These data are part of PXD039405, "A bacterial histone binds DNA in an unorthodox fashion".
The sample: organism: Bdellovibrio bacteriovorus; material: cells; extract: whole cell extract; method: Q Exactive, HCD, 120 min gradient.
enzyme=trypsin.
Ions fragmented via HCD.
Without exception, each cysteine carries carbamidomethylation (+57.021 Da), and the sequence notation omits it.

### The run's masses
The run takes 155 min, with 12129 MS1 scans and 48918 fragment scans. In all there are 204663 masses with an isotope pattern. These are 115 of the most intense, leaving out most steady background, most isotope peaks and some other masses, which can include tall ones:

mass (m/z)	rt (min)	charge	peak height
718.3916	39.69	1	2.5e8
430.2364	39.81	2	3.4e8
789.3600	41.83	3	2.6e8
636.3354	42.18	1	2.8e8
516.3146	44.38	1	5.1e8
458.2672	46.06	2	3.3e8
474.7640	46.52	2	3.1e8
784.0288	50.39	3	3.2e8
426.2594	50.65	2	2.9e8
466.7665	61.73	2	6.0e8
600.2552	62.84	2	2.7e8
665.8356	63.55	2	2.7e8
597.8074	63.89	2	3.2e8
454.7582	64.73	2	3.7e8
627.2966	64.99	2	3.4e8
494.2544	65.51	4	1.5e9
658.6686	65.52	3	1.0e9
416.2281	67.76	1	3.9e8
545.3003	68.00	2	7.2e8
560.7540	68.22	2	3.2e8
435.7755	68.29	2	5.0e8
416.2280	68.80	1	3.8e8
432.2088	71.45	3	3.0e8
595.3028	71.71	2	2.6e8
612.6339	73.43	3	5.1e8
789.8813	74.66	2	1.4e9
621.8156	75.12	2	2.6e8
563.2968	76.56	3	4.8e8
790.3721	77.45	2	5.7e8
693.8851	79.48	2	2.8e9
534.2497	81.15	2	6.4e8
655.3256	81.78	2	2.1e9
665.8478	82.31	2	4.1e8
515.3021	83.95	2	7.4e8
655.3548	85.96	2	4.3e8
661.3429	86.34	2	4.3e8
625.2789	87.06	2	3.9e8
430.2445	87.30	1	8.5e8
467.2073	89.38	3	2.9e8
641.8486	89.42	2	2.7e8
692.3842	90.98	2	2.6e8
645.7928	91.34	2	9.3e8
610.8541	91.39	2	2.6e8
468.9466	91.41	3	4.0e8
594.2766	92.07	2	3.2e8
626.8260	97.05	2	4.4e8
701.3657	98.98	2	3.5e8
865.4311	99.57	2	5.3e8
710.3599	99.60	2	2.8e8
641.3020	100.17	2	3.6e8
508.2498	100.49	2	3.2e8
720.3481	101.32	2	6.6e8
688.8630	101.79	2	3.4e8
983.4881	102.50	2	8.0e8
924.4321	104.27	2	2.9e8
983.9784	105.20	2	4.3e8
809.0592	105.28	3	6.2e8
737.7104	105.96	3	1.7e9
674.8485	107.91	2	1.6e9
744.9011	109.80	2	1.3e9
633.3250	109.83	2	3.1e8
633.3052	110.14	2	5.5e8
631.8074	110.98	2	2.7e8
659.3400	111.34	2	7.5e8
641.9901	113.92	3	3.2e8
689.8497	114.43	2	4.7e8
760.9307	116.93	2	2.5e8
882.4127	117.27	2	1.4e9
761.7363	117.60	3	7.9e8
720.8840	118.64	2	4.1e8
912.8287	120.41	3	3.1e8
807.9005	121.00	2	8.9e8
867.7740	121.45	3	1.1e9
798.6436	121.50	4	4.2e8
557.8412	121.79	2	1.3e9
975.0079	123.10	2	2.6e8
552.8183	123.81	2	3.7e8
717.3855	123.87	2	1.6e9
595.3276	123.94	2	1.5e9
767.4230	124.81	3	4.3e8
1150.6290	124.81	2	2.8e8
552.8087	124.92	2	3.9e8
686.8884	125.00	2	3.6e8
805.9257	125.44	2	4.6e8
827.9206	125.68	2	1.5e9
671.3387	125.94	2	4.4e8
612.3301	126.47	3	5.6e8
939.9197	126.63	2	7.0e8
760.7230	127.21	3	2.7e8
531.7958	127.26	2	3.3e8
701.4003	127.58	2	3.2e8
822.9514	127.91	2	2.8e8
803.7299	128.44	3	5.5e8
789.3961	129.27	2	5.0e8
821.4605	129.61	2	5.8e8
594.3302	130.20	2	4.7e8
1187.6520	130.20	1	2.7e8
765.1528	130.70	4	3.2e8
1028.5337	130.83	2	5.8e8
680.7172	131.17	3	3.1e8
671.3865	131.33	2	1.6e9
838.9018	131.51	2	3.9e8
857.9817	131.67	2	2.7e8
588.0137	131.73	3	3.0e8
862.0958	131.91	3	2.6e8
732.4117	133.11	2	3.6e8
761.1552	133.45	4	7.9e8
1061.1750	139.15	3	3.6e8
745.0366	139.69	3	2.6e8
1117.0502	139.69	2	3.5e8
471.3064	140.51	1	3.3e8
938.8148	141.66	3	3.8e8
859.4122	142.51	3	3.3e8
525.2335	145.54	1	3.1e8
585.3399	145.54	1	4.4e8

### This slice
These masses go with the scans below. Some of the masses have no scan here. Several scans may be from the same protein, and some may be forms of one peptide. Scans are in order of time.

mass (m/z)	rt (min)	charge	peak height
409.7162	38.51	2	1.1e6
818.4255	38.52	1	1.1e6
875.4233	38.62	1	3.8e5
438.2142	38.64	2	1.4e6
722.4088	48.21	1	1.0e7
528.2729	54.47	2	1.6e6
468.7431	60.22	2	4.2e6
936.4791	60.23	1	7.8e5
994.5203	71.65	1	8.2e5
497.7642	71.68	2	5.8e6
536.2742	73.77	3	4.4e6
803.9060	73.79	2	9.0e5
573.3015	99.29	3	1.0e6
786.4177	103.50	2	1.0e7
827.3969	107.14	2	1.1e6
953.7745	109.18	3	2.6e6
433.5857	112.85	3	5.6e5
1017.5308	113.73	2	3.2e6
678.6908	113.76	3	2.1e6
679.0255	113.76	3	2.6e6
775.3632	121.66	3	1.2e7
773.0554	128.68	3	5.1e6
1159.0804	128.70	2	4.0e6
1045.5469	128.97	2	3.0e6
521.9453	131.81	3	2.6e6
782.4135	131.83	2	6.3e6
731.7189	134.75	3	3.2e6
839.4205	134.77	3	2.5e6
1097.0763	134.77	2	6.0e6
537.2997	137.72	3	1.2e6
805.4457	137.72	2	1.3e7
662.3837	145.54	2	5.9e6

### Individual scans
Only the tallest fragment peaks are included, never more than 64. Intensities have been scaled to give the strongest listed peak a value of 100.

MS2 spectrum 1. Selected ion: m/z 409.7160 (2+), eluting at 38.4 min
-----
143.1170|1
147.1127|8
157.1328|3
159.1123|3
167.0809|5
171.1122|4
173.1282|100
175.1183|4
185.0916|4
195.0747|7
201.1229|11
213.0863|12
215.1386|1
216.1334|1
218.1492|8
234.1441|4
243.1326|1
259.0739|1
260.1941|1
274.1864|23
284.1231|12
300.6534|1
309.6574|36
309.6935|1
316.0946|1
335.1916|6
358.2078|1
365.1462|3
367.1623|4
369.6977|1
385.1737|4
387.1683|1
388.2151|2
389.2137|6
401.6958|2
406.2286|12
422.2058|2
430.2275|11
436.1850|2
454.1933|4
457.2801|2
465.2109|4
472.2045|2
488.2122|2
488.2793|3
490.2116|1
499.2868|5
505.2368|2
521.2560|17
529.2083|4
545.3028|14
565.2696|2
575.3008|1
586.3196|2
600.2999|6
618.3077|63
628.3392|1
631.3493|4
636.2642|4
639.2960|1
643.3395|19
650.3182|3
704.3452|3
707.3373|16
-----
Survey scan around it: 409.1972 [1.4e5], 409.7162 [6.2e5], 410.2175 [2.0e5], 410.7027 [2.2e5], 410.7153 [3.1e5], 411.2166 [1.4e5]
Proposed sequence: SIPDATSK
ID confidence: 0.99
Explained peaks: y1 (147.1127); a2 (173.1282); internal-PD-CO (185.0916); b2 (201.1229); internal-PD (213.0863); y2-H2O (216.1334); y2 (234.1441); internal-PDA (284.1231); y6-H2O(2+) (300.6534); y6(2+) (309.6574); y3 (335.1916); internal-PDAT (385.1737); y4-H2O (388.2151); y4 (406.2286); internal-PDATS (472.2045); y5 (521.2560); y6-H2O (600.2999); y6 (618.3077)

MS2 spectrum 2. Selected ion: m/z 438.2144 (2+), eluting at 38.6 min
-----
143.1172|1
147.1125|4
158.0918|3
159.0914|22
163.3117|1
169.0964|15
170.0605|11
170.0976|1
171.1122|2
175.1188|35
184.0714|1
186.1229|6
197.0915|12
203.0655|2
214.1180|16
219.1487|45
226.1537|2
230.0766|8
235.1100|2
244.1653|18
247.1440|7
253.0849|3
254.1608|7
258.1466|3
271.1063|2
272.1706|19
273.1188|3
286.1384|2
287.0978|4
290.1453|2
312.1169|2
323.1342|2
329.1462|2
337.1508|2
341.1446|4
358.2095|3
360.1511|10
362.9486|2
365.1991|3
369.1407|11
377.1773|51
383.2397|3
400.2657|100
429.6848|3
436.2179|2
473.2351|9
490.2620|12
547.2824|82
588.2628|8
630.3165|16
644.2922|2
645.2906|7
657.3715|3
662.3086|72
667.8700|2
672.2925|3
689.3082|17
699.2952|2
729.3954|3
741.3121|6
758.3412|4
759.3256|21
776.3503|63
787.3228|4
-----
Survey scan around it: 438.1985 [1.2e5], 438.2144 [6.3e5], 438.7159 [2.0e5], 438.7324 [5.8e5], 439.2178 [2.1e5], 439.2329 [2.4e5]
Proposed sequence: VNDGISDR
ID confidence: 0.99
Explained peaks: internal-GI-CO (143.1172); y1-NH3 (158.0918); internal-GI (171.1122); y1 (175.1188); a2 (186.1229); b2-NH3 (197.0915); internal-SD (203.0655); b2 (214.1180); internal-ND (230.0766); internal-GIS (258.1466); y2-NH3 (273.1188); internal-DGI (286.1384); internal-NDG (287.0978); y2 (290.1453); b3-NH3 (312.1169); b3 (329.1462); y3-NH3 (360.1511); b4-NH3 (369.1407); y3 (377.1773); y4-NH3 (473.2351); y4 (490.2620); y5 (547.2824); y6-H2O (644.2922); y6 (662.3086); y7-H2O (758.3412); y7-NH3 (759.3256); y7 (776.3503)

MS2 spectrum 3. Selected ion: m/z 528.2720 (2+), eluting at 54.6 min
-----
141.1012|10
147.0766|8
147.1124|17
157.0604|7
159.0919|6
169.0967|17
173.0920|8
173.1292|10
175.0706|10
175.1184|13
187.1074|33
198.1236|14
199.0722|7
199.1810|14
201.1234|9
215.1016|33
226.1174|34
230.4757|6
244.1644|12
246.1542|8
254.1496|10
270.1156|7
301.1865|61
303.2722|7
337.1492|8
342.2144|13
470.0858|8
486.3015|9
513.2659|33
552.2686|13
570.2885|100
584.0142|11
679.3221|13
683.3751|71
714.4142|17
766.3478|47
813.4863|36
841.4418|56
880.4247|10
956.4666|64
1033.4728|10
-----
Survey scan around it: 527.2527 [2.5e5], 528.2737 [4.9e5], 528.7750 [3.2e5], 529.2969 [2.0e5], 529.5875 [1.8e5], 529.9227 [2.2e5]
Proposed sequence: VDGTLGPDGPK
ID confidence: 0.99
Explained peaks: y1 (147.1124); a2 (187.1074); b2 (215.1016); y2 (244.1644); y3 (301.1865); y5 (513.2659); y6-H2O (552.2686); y6 (570.2885); y7 (683.3751); y9 (841.4418); y10 (956.4666)

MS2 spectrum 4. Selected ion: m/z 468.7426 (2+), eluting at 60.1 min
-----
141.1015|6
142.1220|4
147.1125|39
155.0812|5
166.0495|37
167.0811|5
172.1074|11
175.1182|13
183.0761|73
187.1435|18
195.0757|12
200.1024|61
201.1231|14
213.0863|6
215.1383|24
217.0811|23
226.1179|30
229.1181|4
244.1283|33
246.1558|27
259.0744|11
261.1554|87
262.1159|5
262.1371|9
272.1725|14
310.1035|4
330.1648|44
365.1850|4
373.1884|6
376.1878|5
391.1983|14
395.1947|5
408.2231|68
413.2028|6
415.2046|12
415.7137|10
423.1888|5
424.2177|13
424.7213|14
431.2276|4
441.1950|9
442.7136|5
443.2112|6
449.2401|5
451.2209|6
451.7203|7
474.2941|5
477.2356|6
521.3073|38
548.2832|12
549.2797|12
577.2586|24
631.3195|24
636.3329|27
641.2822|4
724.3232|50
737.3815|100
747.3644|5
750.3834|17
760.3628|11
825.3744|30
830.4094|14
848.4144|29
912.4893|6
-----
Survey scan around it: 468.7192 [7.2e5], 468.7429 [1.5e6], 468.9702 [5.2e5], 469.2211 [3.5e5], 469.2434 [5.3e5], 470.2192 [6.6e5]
Proposed sequence: AQTDLFNK
ID confidence: 0.99
Explained peaks: y1 (147.1125); a2 (172.1074); b2-NH3 (183.0761); b2 (200.1024); internal-DL-CO (201.1231); internal-TD (217.0811); internal-DL (229.1181); y2-NH3 (244.1283); y2 (261.1554); internal-FN (262.1159); internal-TDL (330.1648); internal-DLF (376.1878); y3-NH3 (391.1983); y3 (408.2231); y7-H2O(2+) (424.2177); y7-H2O(2+) isotope (424.7213); internal-TDLF (477.2356); y4 (521.3073); y5 (636.3329); y6 (737.3815); y7-NH3 (848.4144)

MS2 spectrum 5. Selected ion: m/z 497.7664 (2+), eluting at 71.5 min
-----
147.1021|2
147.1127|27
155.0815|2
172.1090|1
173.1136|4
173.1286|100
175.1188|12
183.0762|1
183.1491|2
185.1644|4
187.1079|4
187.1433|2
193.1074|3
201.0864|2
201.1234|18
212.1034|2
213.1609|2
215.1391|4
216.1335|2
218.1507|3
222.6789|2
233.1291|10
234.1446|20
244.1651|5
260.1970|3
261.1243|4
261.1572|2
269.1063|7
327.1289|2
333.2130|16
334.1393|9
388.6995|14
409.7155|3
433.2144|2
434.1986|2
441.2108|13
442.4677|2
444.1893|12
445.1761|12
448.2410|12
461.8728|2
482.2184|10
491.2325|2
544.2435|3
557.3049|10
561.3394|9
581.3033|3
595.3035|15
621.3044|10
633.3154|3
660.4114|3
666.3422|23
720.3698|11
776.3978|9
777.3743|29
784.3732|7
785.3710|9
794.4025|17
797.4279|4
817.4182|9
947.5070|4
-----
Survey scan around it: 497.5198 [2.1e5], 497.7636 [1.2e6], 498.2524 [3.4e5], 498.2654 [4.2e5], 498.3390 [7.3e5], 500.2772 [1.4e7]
Proposed sequence: SIQAFDVSK
ID confidence: 0.99
Explained peaks: y1 (147.1127); a2 (173.1286); internal-VS (187.1079); b2 (201.1234); y2-H2O (216.1335); y2 (234.1446); y3 (333.2130); internal-AFD (334.1393); y7-H2O(2+) (388.6995); y4 (448.2410); y5 (595.3035); y6 (666.3422); y7-H2O (776.3978); y7-NH3 (777.3743); y7 (794.4025)

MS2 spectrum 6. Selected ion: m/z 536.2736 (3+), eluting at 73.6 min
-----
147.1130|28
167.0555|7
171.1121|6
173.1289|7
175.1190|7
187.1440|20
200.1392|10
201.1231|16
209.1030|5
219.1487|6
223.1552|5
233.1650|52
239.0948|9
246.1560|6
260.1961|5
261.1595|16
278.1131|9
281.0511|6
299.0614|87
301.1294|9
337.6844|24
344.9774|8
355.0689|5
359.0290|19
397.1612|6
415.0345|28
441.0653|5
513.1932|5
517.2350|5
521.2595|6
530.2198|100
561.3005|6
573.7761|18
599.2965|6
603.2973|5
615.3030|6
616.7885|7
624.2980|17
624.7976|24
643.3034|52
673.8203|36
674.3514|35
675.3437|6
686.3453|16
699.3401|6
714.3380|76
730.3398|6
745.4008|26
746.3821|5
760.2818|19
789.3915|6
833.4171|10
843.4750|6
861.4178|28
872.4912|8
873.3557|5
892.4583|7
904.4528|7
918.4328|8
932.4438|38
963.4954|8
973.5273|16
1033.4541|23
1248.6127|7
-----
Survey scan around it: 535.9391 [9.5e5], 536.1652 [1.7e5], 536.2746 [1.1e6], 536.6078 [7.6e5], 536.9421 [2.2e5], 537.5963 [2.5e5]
Proposed sequence: LFVTLDENNREEK
ID confidence: 0.99
Explained peaks: y1 (147.1130); a2 (233.1650); b2 (261.1595); y8(2+) (517.2350); y4 (561.3005); y9(2+) (573.7761); y10-H2O(2+) (615.3030); y10(2+) (624.2980); y10(2+) isotope (624.7976); y11(2+) (673.8203); y5 (675.3437); y6 (789.3915); y7 (918.4328); y8 (1033.4541)
Apparently also in the isolation window: REEDLAFAHYNLK, 3+, precursor 535.94. Ions: y2 (260.1961); b4 (530.2198); b5 (643.3034); y6 (745.4008); b7 (861.4178); b8 (932.4438)

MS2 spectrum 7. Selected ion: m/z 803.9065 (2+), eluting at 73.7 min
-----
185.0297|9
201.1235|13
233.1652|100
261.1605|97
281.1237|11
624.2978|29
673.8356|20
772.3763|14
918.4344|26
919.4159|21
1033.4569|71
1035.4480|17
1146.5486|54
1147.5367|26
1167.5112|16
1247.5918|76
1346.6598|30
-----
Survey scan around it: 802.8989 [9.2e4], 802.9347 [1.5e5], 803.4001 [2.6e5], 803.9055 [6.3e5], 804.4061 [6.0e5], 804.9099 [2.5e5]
Same neutral mass as scan 6, in a different charge state and at about the same time. Shared peaks include scan 6's b2, y7, y8, y10(2+) and y11(2+).
Proposed sequence: LFVTLDENNREEK
ID confidence: 0.90
Explained peaks: internal-VT (201.1235); a2 (233.1652); b2 (261.1605); y10(2+) (624.2978); y11(2+) (673.8356); y7 (918.4344); y8 (1033.4569); y9 (1146.5486); y10 (1247.5918); y11 (1346.6598)

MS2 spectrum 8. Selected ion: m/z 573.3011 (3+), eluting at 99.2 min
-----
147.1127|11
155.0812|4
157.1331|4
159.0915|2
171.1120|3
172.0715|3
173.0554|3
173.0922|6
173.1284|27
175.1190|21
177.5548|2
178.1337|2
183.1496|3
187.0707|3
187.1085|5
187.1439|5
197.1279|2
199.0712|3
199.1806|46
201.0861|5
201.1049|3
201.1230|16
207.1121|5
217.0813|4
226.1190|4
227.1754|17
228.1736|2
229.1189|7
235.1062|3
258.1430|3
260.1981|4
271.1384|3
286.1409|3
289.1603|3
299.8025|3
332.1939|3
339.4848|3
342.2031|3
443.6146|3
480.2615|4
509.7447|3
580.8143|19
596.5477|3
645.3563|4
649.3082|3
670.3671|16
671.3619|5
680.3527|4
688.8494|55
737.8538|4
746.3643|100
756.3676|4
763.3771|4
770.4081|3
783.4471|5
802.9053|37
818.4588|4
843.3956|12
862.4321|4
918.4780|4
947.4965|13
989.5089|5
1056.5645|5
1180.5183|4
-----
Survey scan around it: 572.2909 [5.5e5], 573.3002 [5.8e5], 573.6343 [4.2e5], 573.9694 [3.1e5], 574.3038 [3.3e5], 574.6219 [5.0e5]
Proposed sequence: ILDSESSWIELNRR
ID confidence: 0.90
Explained peaks: Imm-W (159.0915); y1 (175.1190); internal-SE-H2O (199.0712); a2 (199.1806); internal-LD-CO (201.1230); internal-SE (217.0813); b2 (227.1754); internal-LD (229.1189); b3 (342.2031); y9(2+) (580.8143); y5-NH3 (670.3671); y11(2+) (688.8494); y12-NH3(2+) (737.8538); y12(2+) (746.3643); y6-NH3 (783.4471); y13(2+) (802.9053); y8-NH3 (1056.5645)

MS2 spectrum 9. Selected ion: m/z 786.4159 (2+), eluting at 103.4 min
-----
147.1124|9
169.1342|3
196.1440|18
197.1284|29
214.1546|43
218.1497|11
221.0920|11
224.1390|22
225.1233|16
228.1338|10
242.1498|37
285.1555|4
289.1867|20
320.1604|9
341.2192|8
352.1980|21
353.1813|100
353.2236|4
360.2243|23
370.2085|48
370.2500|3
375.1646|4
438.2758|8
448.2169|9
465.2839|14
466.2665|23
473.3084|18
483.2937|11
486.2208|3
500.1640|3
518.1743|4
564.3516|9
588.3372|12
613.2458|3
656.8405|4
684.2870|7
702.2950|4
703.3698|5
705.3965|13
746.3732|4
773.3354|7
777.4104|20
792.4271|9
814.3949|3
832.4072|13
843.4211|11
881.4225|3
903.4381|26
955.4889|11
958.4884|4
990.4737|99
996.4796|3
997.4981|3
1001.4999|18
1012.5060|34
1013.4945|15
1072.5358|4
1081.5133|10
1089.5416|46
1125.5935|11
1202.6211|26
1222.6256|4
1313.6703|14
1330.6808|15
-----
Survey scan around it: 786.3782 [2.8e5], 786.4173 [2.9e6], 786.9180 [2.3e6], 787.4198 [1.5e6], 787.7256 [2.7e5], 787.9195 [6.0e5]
Proposed sequence: QLQLVSAEDDLAAAK
ID confidence: 0.99
Explained peaks: y1 (147.1124); a2 (214.1546); y2 (218.1497); b2-H2O (224.1390); b2-NH3 (225.1233); b2 (242.1498); y3 (289.1867); internal-QLV (341.2192); b3-H2O (352.1980); b3-NH3 (353.1813); y4 (360.2243); b3 (370.2085); b4-H2O (465.2839); b4-NH3 (466.2665); y5 (473.3084); b4 (483.2937); b5-H2O (564.3516); y6 (588.3372); y13-H2O(2+) (656.8405); y7 (703.3698); parent-H2O(2+) (777.4104); y8-H2O (814.3949); y8 (832.4072); y9 (903.4381); y10 (990.4737); b10-H2O (1081.5133); y11 (1089.5416); y12 (1202.6211); y13-NH3 (1313.6703); y13 (1330.6808)

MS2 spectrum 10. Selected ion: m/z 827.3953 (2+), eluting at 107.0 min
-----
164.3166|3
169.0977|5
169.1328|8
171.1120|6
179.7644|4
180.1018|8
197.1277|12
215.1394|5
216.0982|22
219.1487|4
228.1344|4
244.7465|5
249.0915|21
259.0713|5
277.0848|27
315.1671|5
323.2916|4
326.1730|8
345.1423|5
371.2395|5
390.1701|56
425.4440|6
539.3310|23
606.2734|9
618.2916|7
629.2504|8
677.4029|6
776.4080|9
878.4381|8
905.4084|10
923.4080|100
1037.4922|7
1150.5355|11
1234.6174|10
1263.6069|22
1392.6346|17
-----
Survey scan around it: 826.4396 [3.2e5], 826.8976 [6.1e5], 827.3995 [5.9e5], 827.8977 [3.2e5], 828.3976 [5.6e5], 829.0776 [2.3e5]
Proposed sequence: unidentified

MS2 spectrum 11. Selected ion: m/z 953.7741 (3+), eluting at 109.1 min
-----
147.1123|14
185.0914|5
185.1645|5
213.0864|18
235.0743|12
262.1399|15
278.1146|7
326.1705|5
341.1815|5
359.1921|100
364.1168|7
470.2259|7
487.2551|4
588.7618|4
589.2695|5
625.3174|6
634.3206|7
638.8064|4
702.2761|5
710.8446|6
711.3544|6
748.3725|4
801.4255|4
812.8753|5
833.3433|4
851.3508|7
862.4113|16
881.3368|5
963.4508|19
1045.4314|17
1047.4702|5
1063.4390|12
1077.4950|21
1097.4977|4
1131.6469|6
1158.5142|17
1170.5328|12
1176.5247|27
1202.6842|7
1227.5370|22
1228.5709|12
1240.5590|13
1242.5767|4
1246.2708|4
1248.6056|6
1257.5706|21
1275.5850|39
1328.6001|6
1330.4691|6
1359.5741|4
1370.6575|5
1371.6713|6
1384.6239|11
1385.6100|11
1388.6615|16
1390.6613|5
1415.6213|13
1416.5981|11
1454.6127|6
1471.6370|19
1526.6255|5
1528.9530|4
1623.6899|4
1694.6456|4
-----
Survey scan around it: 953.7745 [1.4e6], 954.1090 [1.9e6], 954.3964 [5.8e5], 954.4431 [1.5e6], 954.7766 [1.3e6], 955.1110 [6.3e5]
Proposed sequence: ETEDGYRPDLVLSGSYNTNNFQPDK
ID confidence: 0.99
Explained peaks: y1 (147.1123); b2-H2O (213.0864); y2 (262.1399); internal-YN (278.1146); internal-PDL (326.1705); y3-H2O (341.1815); y3 (359.1921); y4-NH3 (470.2259); y4 (487.2551); b10(2+) (588.7618); y5 (634.3206); y6 (748.3725); b7-H2O (833.3433); b7 (851.3508); y7 (862.4113); y8 (963.4508); b9-H2O (1045.4314); b19-H2O(2+) (1047.4702); b9 (1063.4390); y9 (1077.4950); b10-H2O (1158.5142); b10 (1176.5247); y10 (1240.5590); b11-H2O (1257.5706); b11 (1275.5850); b12-H2O (1370.6575); b12-H2O isotope (1371.6713); y12 (1384.6239); b12 (1388.6615); y13-NH3 (1454.6127); y13 (1471.6370)
Apparently also in the isolation window: M[Oxidation]SEQGMGPDDFASYVEK, 2+, precursor 953.89. Ions: b2 (235.0743); b3 (364.1168); y5 (625.3174); y10 (1170.5328); y13 (1415.6213)

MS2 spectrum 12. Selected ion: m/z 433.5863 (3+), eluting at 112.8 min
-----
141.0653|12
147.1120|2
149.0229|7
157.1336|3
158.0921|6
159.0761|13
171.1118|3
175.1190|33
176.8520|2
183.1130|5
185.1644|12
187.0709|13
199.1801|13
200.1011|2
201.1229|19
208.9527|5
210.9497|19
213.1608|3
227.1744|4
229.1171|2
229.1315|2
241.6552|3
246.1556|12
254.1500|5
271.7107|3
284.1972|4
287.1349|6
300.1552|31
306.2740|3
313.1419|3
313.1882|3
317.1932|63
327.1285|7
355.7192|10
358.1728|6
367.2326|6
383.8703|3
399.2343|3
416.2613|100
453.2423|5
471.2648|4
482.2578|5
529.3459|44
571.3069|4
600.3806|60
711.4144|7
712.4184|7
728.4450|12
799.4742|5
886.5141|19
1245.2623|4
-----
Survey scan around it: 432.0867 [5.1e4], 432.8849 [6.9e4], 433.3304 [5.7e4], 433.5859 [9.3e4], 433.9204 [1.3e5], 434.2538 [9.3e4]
Proposed sequence: ADLLSAQALVAAR
ID confidence: 0.99
Explained peaks: y1-NH3 (158.0921); a2 (159.0761); internal-VA (171.1118); y1 (175.1190); internal-LS-H2O (183.1130); internal-LV-CO (185.1644); b2 (187.0709); internal-LL-CO (199.1801); internal-AQ (200.1011); internal-LS (201.1229); internal-LV (213.1608); internal-LL (227.1744); internal-DL (229.1171); y2-NH3 (229.1315); y2 (246.1556); internal-ALV (284.1972); internal-SAQ (287.1349); b3 (300.1552); internal-QAL (313.1882); y3 (317.1932); internal-SAQA (358.1728); y4-NH3 (399.2343); y4 (416.2613); b5-H2O (482.2578); y5 (529.3459); b6 (571.3069); y6 (600.3806); y7-NH3 (711.4144); y7 (728.4450); y8 (799.4742); y9 (886.5141)

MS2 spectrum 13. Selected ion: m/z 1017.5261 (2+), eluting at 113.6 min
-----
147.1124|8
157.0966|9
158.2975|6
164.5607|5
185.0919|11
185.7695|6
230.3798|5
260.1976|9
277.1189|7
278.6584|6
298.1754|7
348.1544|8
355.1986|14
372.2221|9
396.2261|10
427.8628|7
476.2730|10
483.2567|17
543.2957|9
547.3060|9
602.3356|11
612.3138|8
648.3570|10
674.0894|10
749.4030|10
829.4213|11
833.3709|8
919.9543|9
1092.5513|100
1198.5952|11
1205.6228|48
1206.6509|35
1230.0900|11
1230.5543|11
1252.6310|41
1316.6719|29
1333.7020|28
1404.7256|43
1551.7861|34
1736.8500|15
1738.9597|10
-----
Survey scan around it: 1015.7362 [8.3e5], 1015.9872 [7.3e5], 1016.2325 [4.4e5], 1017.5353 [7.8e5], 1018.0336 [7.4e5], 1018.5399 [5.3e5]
Proposed sequence: SPLGQFAQLGGTQTTATDLK
ID confidence: 0.99
Explained peaks: y1 (147.1124); a2 (157.0966); b2 (185.0919); y2 (260.1976); b3 (298.1754); b4 (355.1986); internal-PLGQ (396.2261); y4 (476.2730); b5 (483.2567); internal-PLGQF (543.2957); y5 (547.3060); b6-H2O (612.3138); y6 (648.3570); y7 (749.4030); b8 (829.4213); y11 (1092.5513); y12 (1205.6228); y13-NH3 (1316.6719); y13 (1333.7020); y14 (1404.7256); y15 (1551.7861); y17 (1736.8500)

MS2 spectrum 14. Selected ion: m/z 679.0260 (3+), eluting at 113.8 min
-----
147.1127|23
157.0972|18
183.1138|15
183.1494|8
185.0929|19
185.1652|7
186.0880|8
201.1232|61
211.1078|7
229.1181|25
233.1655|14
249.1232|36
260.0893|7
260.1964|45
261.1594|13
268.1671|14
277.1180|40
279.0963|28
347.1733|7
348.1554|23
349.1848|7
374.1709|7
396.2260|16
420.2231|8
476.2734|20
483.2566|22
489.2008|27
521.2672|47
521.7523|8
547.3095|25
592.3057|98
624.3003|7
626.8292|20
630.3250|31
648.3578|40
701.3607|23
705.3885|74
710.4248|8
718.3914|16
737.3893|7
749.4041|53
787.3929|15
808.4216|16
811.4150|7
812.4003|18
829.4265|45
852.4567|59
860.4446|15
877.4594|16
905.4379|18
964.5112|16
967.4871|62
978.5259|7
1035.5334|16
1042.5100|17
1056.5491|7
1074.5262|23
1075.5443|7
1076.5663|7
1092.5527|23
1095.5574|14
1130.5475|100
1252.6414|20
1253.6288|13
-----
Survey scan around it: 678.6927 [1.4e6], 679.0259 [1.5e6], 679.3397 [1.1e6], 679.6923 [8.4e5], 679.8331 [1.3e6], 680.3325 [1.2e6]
Proposed sequence: SPLGQFAQLGGTQTTATDLK selected as M+1
ID confidence: 0.99
Explained peaks: y1 (147.1127); a2 (157.0972); b2 (185.0929); y2 (260.1964); internal-PLG (268.1671); internal-QFA (347.1733); internal-PLGQ (396.2260); y4 (476.2734); b5 (483.2566); y5 (547.3095); b6 (630.3250); y6 (648.3578); b7 (701.3607); y7 (749.4041); b8-H2O (811.4150); b8-NH3 (812.4003); b8 (829.4265); y8-NH3 (860.4446); y8 (877.4594); y10 (1035.5334); b11 (1056.5491); y11 (1092.5527)

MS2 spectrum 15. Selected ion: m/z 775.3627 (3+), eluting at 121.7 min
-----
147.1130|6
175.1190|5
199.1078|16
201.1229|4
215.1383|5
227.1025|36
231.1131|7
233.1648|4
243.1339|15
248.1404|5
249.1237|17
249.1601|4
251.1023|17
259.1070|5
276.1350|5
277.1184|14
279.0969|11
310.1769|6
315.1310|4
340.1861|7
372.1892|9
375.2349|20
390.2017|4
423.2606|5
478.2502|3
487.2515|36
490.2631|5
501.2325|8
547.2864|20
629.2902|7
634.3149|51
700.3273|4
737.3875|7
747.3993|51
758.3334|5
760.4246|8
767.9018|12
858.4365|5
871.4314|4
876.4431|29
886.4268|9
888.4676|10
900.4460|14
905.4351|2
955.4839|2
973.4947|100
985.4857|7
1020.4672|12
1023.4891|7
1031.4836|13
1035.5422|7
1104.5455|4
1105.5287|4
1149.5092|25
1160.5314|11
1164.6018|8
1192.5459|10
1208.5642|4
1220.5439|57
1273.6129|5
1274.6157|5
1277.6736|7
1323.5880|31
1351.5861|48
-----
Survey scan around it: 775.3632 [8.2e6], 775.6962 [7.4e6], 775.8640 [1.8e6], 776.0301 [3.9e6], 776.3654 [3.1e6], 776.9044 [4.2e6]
Proposed sequence: DYLELRDDEAMPEISGDISR
ID confidence: 0.99
Explained peaks: y1 (175.1190); internal-PE-CO (199.1078); internal-IS (201.1229); internal-LE-CO (215.1383); internal-PE (227.1025); internal-LE (243.1339); a2 (251.1023); b2 (279.0969); internal-PEI (340.1861); y3 (375.2349); y9-H2O(2+) (478.2502); y9(2+) (487.2515); y4 (490.2631); y5 (547.2864); b5 (634.3149); y7 (747.3993); y8-H2O (858.4365); y8 (876.4431); b7 (905.4351); y9-H2O (955.4839); y9 (973.4947); b8 (1020.4672); y18(2+) (1023.4891); y10 (1104.5455); b9 (1149.5092); a10 (1192.5459); b10 (1220.5439); a11 (1323.5880); b11 (1351.5861)

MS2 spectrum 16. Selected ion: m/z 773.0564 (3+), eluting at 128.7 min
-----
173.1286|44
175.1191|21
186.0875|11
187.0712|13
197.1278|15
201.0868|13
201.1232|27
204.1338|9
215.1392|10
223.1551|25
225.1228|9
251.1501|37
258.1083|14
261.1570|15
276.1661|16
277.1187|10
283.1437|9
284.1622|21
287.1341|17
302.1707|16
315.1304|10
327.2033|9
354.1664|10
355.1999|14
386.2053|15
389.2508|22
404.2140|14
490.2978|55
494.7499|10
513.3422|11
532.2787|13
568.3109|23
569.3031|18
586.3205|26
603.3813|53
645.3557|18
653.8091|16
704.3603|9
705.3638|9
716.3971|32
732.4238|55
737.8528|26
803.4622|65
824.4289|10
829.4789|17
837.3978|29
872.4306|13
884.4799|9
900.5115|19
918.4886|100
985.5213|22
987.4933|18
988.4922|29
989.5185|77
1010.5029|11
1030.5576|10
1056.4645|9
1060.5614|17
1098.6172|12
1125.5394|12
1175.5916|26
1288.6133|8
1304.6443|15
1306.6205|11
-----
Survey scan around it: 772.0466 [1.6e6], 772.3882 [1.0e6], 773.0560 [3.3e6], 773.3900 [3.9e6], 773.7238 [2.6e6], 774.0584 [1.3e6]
Proposed sequence: SITANVINAEEDAADAELTLTR
ID confidence: 0.99
Explained peaks: a2 (173.1286); y1 (175.1191); internal-AN (186.0875); internal-DA (187.0712); internal-IT-H2O (197.1278); internal-AE (201.0868); b2 (201.1232); internal-IT (215.1392); internal-DAA (258.1083); y2 (276.1661); b3-H2O (284.1622); internal-TAN (287.1341); b3 (302.1707); internal-NAE (315.1304); internal-NVI (327.2033); b4-H2O (355.1999); internal-TANV (386.2053); y3 (389.2508); y4 (490.2978); b6-H2O (568.3109); b6 (586.3205); y5 (603.3813); y6 (732.4238); y7 (803.4622); b9 (884.4799); y8 (918.4886); y9 (989.5185); y10 (1060.5614); b11-NH3 (1125.5394); y11 (1175.5916)

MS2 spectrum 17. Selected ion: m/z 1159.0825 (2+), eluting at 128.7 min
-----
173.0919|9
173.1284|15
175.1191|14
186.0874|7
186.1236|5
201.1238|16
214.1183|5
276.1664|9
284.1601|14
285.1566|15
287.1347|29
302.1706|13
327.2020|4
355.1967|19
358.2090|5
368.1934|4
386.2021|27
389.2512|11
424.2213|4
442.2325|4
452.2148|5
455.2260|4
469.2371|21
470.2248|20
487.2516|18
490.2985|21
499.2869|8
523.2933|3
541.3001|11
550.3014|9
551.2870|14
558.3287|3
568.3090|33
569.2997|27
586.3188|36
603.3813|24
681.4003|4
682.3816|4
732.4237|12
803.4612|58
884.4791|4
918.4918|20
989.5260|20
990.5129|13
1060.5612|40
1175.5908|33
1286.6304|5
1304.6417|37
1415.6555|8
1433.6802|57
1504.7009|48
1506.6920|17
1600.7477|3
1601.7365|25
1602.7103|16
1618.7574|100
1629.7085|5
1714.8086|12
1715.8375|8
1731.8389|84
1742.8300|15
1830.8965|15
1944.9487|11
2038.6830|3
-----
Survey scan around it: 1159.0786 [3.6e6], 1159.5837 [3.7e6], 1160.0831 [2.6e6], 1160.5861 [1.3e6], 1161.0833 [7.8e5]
Same neutral mass as scan 16, at another charge and at about the same time. The peaks in common include that scan's y4, y5, y6, y7, y8, y9, y10 and y11.
Proposed sequence: SITANVINAEEDAADAELTLTR
ID confidence: 0.99
Explained peaks: internal-TA (173.0919); a2 (173.1284); y1 (175.1191); internal-AN (186.0874); internal-NV-CO (186.1236); b2 (201.1238); internal-NV (214.1183); y2 (276.1664); b3-H2O (284.1601); internal-ANV (285.1566); internal-TAN (287.1347); b3 (302.1706); internal-NVI (327.2020); b4-H2O (355.1967); internal-TANV (386.2021); y3 (389.2512); b5-H2O (469.2371); b5-NH3 (470.2248); b5 (487.2516); y4 (490.2985); a6 (558.3287); b6-H2O (568.3090); b6 (586.3188); y5 (603.3813); b7-H2O (681.4003); b7-NH3 (682.3816); y6 (732.4237); y7 (803.4612); b9 (884.4791); y8 (918.4918); y9 (989.5260); y10 (1060.5612); y11 (1175.5908); y12-H2O (1286.6304); y12 (1304.6417); y13-H2O (1415.6555); y13 (1433.6802); y14 (1504.7009); y15-H2O (1600.7477); y15-NH3 (1601.7365); y15 (1618.7574); y16 (1731.8389); y17 (1830.8965); y18 (1944.9487)

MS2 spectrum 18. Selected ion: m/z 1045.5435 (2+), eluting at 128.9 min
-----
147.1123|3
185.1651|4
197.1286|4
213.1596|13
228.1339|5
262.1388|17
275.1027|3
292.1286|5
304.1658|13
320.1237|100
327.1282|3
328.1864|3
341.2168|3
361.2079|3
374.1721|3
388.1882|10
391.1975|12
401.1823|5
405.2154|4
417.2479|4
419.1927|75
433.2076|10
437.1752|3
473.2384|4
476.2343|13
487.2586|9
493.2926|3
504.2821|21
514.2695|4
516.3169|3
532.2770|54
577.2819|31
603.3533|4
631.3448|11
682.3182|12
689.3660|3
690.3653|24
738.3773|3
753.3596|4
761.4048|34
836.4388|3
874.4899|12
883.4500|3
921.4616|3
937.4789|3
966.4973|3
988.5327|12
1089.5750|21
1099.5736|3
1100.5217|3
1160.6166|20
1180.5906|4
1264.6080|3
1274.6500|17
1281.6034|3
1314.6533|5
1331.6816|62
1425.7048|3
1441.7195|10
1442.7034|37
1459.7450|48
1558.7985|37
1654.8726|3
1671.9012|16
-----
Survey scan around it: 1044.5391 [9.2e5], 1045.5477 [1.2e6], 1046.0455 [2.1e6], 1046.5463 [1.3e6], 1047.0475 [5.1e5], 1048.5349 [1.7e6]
Proposed sequence: DGFVLVQGNATNLALTDVDK
ID confidence: 0.99
Explained peaks: y1 (147.1123); internal-VL-CO (185.1651); internal-VL (213.1596); internal-VQ (228.1339); y2 (262.1388); a3 (292.1286); internal-GFV (304.1658); b3 (320.1237); internal-LVQ (341.2168); y3 (361.2079); a4 (391.1975); b4-H2O (401.1823); internal-GFVL (417.2479); b4 (419.1927); y4 (476.2343); a5 (504.2821); b5-H2O (514.2695); b5 (532.2770); y5 (577.2819); a6 (603.3533); b6 (631.3448); y6 (690.3653); y7 (761.4048); y16(2+) (836.4388); y8 (874.4899); y9 (988.5327); y10 (1089.5750); y11 (1160.6166); y12 (1274.6500); y13-NH3 (1314.6533); y13 (1331.6816); y14-H2O (1441.7195); y14-NH3 (1442.7034); y14 (1459.7450); y15 (1558.7985); y16-NH3 (1654.8726); y16 (1671.9012)

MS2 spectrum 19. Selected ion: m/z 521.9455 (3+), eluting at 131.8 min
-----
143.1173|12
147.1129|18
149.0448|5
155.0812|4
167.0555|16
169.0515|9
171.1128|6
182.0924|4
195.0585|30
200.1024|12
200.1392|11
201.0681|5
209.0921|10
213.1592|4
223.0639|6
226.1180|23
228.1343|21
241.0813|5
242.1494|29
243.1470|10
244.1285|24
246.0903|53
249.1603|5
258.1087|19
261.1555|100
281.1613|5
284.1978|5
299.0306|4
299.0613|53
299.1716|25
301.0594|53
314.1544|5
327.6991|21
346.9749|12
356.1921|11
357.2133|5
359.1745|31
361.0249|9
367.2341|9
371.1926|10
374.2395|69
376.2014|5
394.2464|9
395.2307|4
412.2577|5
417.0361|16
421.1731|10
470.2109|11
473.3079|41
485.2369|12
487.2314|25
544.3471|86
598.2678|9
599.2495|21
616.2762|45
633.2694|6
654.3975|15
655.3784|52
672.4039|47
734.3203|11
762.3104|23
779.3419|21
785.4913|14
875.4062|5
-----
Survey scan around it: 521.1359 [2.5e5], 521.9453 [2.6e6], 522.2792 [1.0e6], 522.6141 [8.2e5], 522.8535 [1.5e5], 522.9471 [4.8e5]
Proposed sequence: MNLQEYLQAVINK
ID confidence: 0.99
Explained peaks: internal-AV-CO (143.1173); y1 (147.1129); internal-AV (171.1128); internal-QA (200.1024); internal-NL-CO (200.1392); internal-VI (213.1592); internal-NL (228.1343); internal-LQ (242.1494); y2-H2O (243.1470); y2-NH3 (244.1285); b2 (246.0903); internal-QE (258.1087); y2 (261.1555); internal-AVI (284.1978); internal-QAV (299.1716); internal-NLQ (356.1921); y3-NH3 (357.2133); b3 (359.1745); internal-LQE (371.1926); y3 (374.2395); internal-LQAV (412.2577); internal-QEY (421.1731); b4-NH3 (470.2109); y4 (473.3079); internal-NLQE (485.2369); b4 (487.2314); y5 (544.3471); b5-H2O (598.2678); b5-NH3 (599.2495); b5 (616.2762); y6-NH3 (655.3784); y6 (672.4039); b6-NH3 (762.3104); b6 (779.3419); y7 (785.4913)

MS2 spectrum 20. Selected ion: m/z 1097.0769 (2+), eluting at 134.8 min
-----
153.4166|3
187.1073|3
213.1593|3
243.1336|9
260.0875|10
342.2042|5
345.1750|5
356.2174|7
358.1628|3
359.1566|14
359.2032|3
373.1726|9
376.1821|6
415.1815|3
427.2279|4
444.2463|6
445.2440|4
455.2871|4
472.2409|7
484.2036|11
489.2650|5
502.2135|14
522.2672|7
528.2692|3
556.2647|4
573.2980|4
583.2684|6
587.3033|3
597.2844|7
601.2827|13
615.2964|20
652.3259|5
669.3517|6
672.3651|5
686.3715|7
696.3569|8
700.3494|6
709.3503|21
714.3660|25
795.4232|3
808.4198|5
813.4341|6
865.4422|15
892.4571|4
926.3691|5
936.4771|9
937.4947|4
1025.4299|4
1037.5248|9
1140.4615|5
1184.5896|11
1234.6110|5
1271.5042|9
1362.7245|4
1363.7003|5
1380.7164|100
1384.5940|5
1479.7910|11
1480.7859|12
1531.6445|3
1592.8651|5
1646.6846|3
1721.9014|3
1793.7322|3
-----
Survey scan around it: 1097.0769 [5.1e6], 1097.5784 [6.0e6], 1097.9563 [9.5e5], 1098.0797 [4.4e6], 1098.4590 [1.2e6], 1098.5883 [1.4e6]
Proposed sequence: VSGDIELVPVFTAGVGYLNDK
ID confidence: 0.99
Explained peaks: b2 (187.1073); internal-LV (213.1593); internal-IE (243.1336); internal-SGD (260.0875); internal-ELV (342.2042); internal-IEL (356.2174); internal-DIE (358.1628); b4 (359.1566); internal-SGDI (373.1726); y3 (376.1821); internal-GDIE (415.1815); a5 (444.2463); internal-PVFT (445.2440); internal-IELV (455.2871); b5 (472.2409); y4 (489.2650); internal-PVFTAG (573.2980); b6-H2O (583.2684); b6 (601.2827); y5 (652.3259); a7 (686.3715); b7-H2O (696.3569); y6 (709.3503); b7 (714.3660); b8-H2O (795.4232); y7 (808.4198); b8 (813.4341); y8 (865.4422); y9 (936.4771); y10 (1037.5248); y11 (1184.5896); y13 (1380.7164); y14 (1479.7910); y14 isotope (1480.7859); y15 (1592.8651); y16 (1721.9014)

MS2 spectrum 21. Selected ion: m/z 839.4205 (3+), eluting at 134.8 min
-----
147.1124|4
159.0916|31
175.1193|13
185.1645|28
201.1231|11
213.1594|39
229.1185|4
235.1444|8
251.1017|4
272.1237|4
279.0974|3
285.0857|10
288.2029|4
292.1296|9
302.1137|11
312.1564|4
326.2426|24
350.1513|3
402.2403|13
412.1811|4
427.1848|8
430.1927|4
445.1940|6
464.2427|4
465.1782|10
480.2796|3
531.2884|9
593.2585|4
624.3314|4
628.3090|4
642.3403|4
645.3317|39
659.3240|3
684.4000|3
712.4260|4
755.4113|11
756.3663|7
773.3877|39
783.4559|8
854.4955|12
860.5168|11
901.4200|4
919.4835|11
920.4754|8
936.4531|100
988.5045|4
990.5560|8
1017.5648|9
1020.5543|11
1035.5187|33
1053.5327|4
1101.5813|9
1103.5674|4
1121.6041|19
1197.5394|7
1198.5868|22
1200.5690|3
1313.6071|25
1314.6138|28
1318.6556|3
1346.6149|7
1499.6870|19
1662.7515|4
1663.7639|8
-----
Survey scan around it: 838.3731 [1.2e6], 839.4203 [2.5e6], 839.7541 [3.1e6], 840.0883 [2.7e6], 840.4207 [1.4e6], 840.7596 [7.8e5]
Proposed sequence: VLLVSAEAAYWDYVYQNENLR
ID confidence: 0.99
Explained peaks: Imm-W (159.0916); y1 (175.1193); a2 (185.1645); b2 (213.1594); internal-DY-CO (251.1017); internal-AEA (272.1237); internal-DY (279.0974); y2 (288.2029); internal-YQ (292.1296); internal-WD (302.1137); b3 (326.2426); internal-YW (350.1513); y3 (402.2403); internal-YWD (465.1782); y4 (531.2884); y5-NH3 (628.3090); y5 (645.3317); b7 (712.4260); y6-NH3 (756.3663); y6 (773.3877); b8 (783.4559); b9 (854.4955); y7 (936.4531); b10 (1017.5648); y8 (1035.5187); y9 (1198.5868); y20-NH3(2+) (1200.5690); y10 (1313.6071); y10 isotope (1314.6138); b12 (1318.6556); y11 (1499.6870); y12 (1662.7515)
Apparently also in the isolation window: DIDTLTCPALVVFSK, 2+, precursor 839.94. Ions: y1 (147.1124); b2 (229.1185); b4 (445.1940); y4 (480.2796); b6 (659.3240); y8 (860.5168); y9 (1020.5543); y10 (1121.6041)

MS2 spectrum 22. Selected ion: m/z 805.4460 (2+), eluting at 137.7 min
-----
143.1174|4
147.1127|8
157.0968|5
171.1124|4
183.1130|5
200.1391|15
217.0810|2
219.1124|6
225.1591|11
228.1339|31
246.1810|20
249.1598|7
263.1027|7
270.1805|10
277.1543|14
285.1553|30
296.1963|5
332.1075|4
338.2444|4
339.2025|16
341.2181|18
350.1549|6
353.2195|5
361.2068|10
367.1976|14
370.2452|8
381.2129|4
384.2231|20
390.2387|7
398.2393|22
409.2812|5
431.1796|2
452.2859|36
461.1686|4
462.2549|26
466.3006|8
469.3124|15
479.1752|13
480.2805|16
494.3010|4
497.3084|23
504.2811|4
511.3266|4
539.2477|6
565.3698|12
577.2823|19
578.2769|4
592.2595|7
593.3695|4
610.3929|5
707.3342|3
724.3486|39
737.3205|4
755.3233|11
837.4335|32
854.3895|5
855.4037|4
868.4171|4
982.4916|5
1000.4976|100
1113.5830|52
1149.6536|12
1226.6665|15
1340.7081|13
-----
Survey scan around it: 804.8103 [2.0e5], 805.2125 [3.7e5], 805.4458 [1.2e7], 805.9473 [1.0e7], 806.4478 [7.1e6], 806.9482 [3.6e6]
Proposed sequence: VGLNLIYLFDTDVK
ID confidence: 0.99
Explained peaks: internal-GL-CO (143.1174); y1 (147.1127); b2 (157.0968); internal-GL (171.1124); internal-LN-CO (200.1391); internal-DT (217.0810); internal-LN (228.1339); y2 (246.1810); internal-IY-CO (249.1598); internal-FD (263.1027); b3 (270.1805); internal-IY (277.1543); internal-GLN (285.1553); internal-DTD (332.1075); internal-LNL (341.2181); y3 (361.2068); b4-NH3 (367.1976); b4 (384.2231); internal-LIY (390.2387); internal-GLNL (398.2393); internal-DTDV (431.1796); y4 (462.2549); a5 (469.3124); internal-FDTD (479.1752); b5-NH3 (480.2805); b5 (497.3084); internal-NLIY (504.2811); internal-YLFD (539.2477); y5 (577.2823); b6-NH3 (593.3695); b6 (610.3929); y6 (724.3486); y7 (837.4335); y8-H2O (982.4916); y8 (1000.4976); y9 (1113.5830); y10 (1226.6665); y11 (1340.7081)

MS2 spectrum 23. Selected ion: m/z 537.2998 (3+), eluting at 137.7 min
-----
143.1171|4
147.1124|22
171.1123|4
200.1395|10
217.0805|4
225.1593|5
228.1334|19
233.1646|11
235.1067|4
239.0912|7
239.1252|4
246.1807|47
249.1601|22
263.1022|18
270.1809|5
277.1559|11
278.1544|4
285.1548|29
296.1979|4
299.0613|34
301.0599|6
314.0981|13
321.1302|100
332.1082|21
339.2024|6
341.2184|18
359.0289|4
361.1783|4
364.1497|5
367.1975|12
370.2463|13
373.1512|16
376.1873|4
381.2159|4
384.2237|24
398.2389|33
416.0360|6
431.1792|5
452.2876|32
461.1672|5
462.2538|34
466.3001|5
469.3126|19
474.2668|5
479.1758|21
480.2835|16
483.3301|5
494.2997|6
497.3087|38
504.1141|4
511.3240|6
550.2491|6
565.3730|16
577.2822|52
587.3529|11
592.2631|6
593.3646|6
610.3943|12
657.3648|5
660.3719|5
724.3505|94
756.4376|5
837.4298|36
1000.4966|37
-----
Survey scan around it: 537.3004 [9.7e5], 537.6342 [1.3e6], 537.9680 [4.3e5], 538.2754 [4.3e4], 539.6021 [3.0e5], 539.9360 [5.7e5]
Same neutral mass as scan 22, at another charge and at about the same time. Shared peaks include scan 22's b6, y1, y2, y4, y5, y6, y7 and y8.
Proposed sequence: VGLNLIYLFDTDVK
ID confidence: 0.99
Explained peaks: internal-GL-CO (143.1171); y1 (147.1124); internal-GL (171.1123); internal-LN-CO (200.1395); internal-DT (217.0805); internal-LN (228.1334); internal-FD-CO (235.1067); y2 (246.1807); internal-IY-CO (249.1601); internal-FD (263.1022); b3 (270.1809); internal-IY (277.1559); internal-GLN (285.1548); internal-DTD-H2O (314.0981); internal-DTD (332.1082); internal-LNL (341.2184); internal-FDT (364.1497); b4-NH3 (367.1975); internal-LFD (376.1873); b4 (384.2237); internal-GLNL (398.2389); internal-DTDV (431.1792); y4 (462.2538); a5 (469.3126); internal-FDTD (479.1758); b5-NH3 (480.2835); b5 (497.3087); y5 (577.2822); b6-NH3 (593.3646); b6 (610.3943); y6 (724.3505); y7 (837.4298); y8 (1000.4966)

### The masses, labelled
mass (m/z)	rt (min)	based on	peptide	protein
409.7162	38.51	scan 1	SIPDATSK	Uncharacterized protein (Q6MM47)
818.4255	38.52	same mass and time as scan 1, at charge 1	SIPDATSK	Uncharacterized protein (Q6MM47)
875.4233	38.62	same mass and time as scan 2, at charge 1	VNDGISDR	Uncharacterized protein (Q6MM47)
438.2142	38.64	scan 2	VNDGISDR	Uncharacterized protein (Q6MM47)
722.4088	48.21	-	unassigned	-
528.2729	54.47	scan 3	VDGTLGPDGPK	Uncharacterized protein (Q6MRF4)
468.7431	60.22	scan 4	AQTDLFNK	Uncharacterized protein (Q6MM47)
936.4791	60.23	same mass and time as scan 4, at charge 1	AQTDLFNK	Uncharacterized protein (Q6MM47)
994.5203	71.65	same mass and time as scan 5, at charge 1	SIQAFDVSK	Uncharacterized protein (Q6MM47)
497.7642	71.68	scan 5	SIQAFDVSK	Uncharacterized protein (Q6MM47)
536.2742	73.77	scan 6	LFVTLDENNREEK	Uncharacterized protein (Q6MM47)
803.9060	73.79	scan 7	LFVTLDENNREEK	Uncharacterized protein (Q6MM47)
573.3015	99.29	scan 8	ILDSESSWIELNRR	Uncharacterized protein (Q6MM47)
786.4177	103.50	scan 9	QLQLVSAEDDLAAAK	Uncharacterized protein (Q6MM47)
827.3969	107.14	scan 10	unassigned	-
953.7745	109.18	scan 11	ETEDGYRPDLVLSGSYNTNNFQPDK	Uncharacterized protein (Q6MM47)
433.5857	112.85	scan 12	ADLLSAQALVAAR	Uncharacterized protein (Q6MM47)
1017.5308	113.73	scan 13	SPLGQFAQLGGTQTTATDLK	Uncharacterized protein (Q6MM47)
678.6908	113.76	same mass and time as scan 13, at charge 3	SPLGQFAQLGGTQTTATDLK	Uncharacterized protein (Q6MM47)
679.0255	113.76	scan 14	SPLGQFAQLGGTQTTATDLK selected as M+1	Uncharacterized protein (Q6MM47)
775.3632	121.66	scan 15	DYLELRDDEAMPEISGDISR	Uncharacterized protein (Q6MM47)
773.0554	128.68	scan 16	SITANVINAEEDAADAELTLTR	Uncharacterized protein (Q6MM47)
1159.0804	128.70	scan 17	SITANVINAEEDAADAELTLTR	Uncharacterized protein (Q6MM47)
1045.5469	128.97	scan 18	DGFVLVQGNATNLALTDVDK	Uncharacterized protein (Q6MRF4)
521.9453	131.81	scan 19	MNLQEYLQAVINK	Uncharacterized protein (Q6MM47)
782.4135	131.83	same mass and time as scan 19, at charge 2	MNLQEYLQAVINK	Uncharacterized protein (Q6MM47)
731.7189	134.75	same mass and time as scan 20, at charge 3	VSGDIELVPVFTAGVGYLNDK	Uncharacterized protein (Q6MM47)
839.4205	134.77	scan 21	VLLVSAEAAYWDYVYQNENLR	Uncharacterized protein (Q6MM47)
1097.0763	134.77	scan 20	VSGDIELVPVFTAGVGYLNDK	Uncharacterized protein (Q6MM47)
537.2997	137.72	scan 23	VGLNLIYLFDTDVK	Uncharacterized protein (Q6MM47)
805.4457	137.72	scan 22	VGLNLIYLFDTDVK	Uncharacterized protein (Q6MM47)
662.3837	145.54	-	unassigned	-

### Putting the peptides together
- Scans 1, 2, 4, 5, 6, 7, 8, 9, 11, 12, 13, 14, 15, 16, 17, 19, 20, 21, 22 and 23: 16 peptides of Uncharacterized protein (Bd1797, Q6MM47). These scans cover residues 25-37, 40-48, 56-96, 178-198, 218-253, 258-277, 313-345, 356-369, 391-404, 428-435, 438-459 and 473-485 of its 485 residues.
- Scans 3 and 18: 2 peptides of Uncharacterized protein (Bd0133, Q6MRF4). These scans cover residues 84-94 and 131-150 of its 192 residues.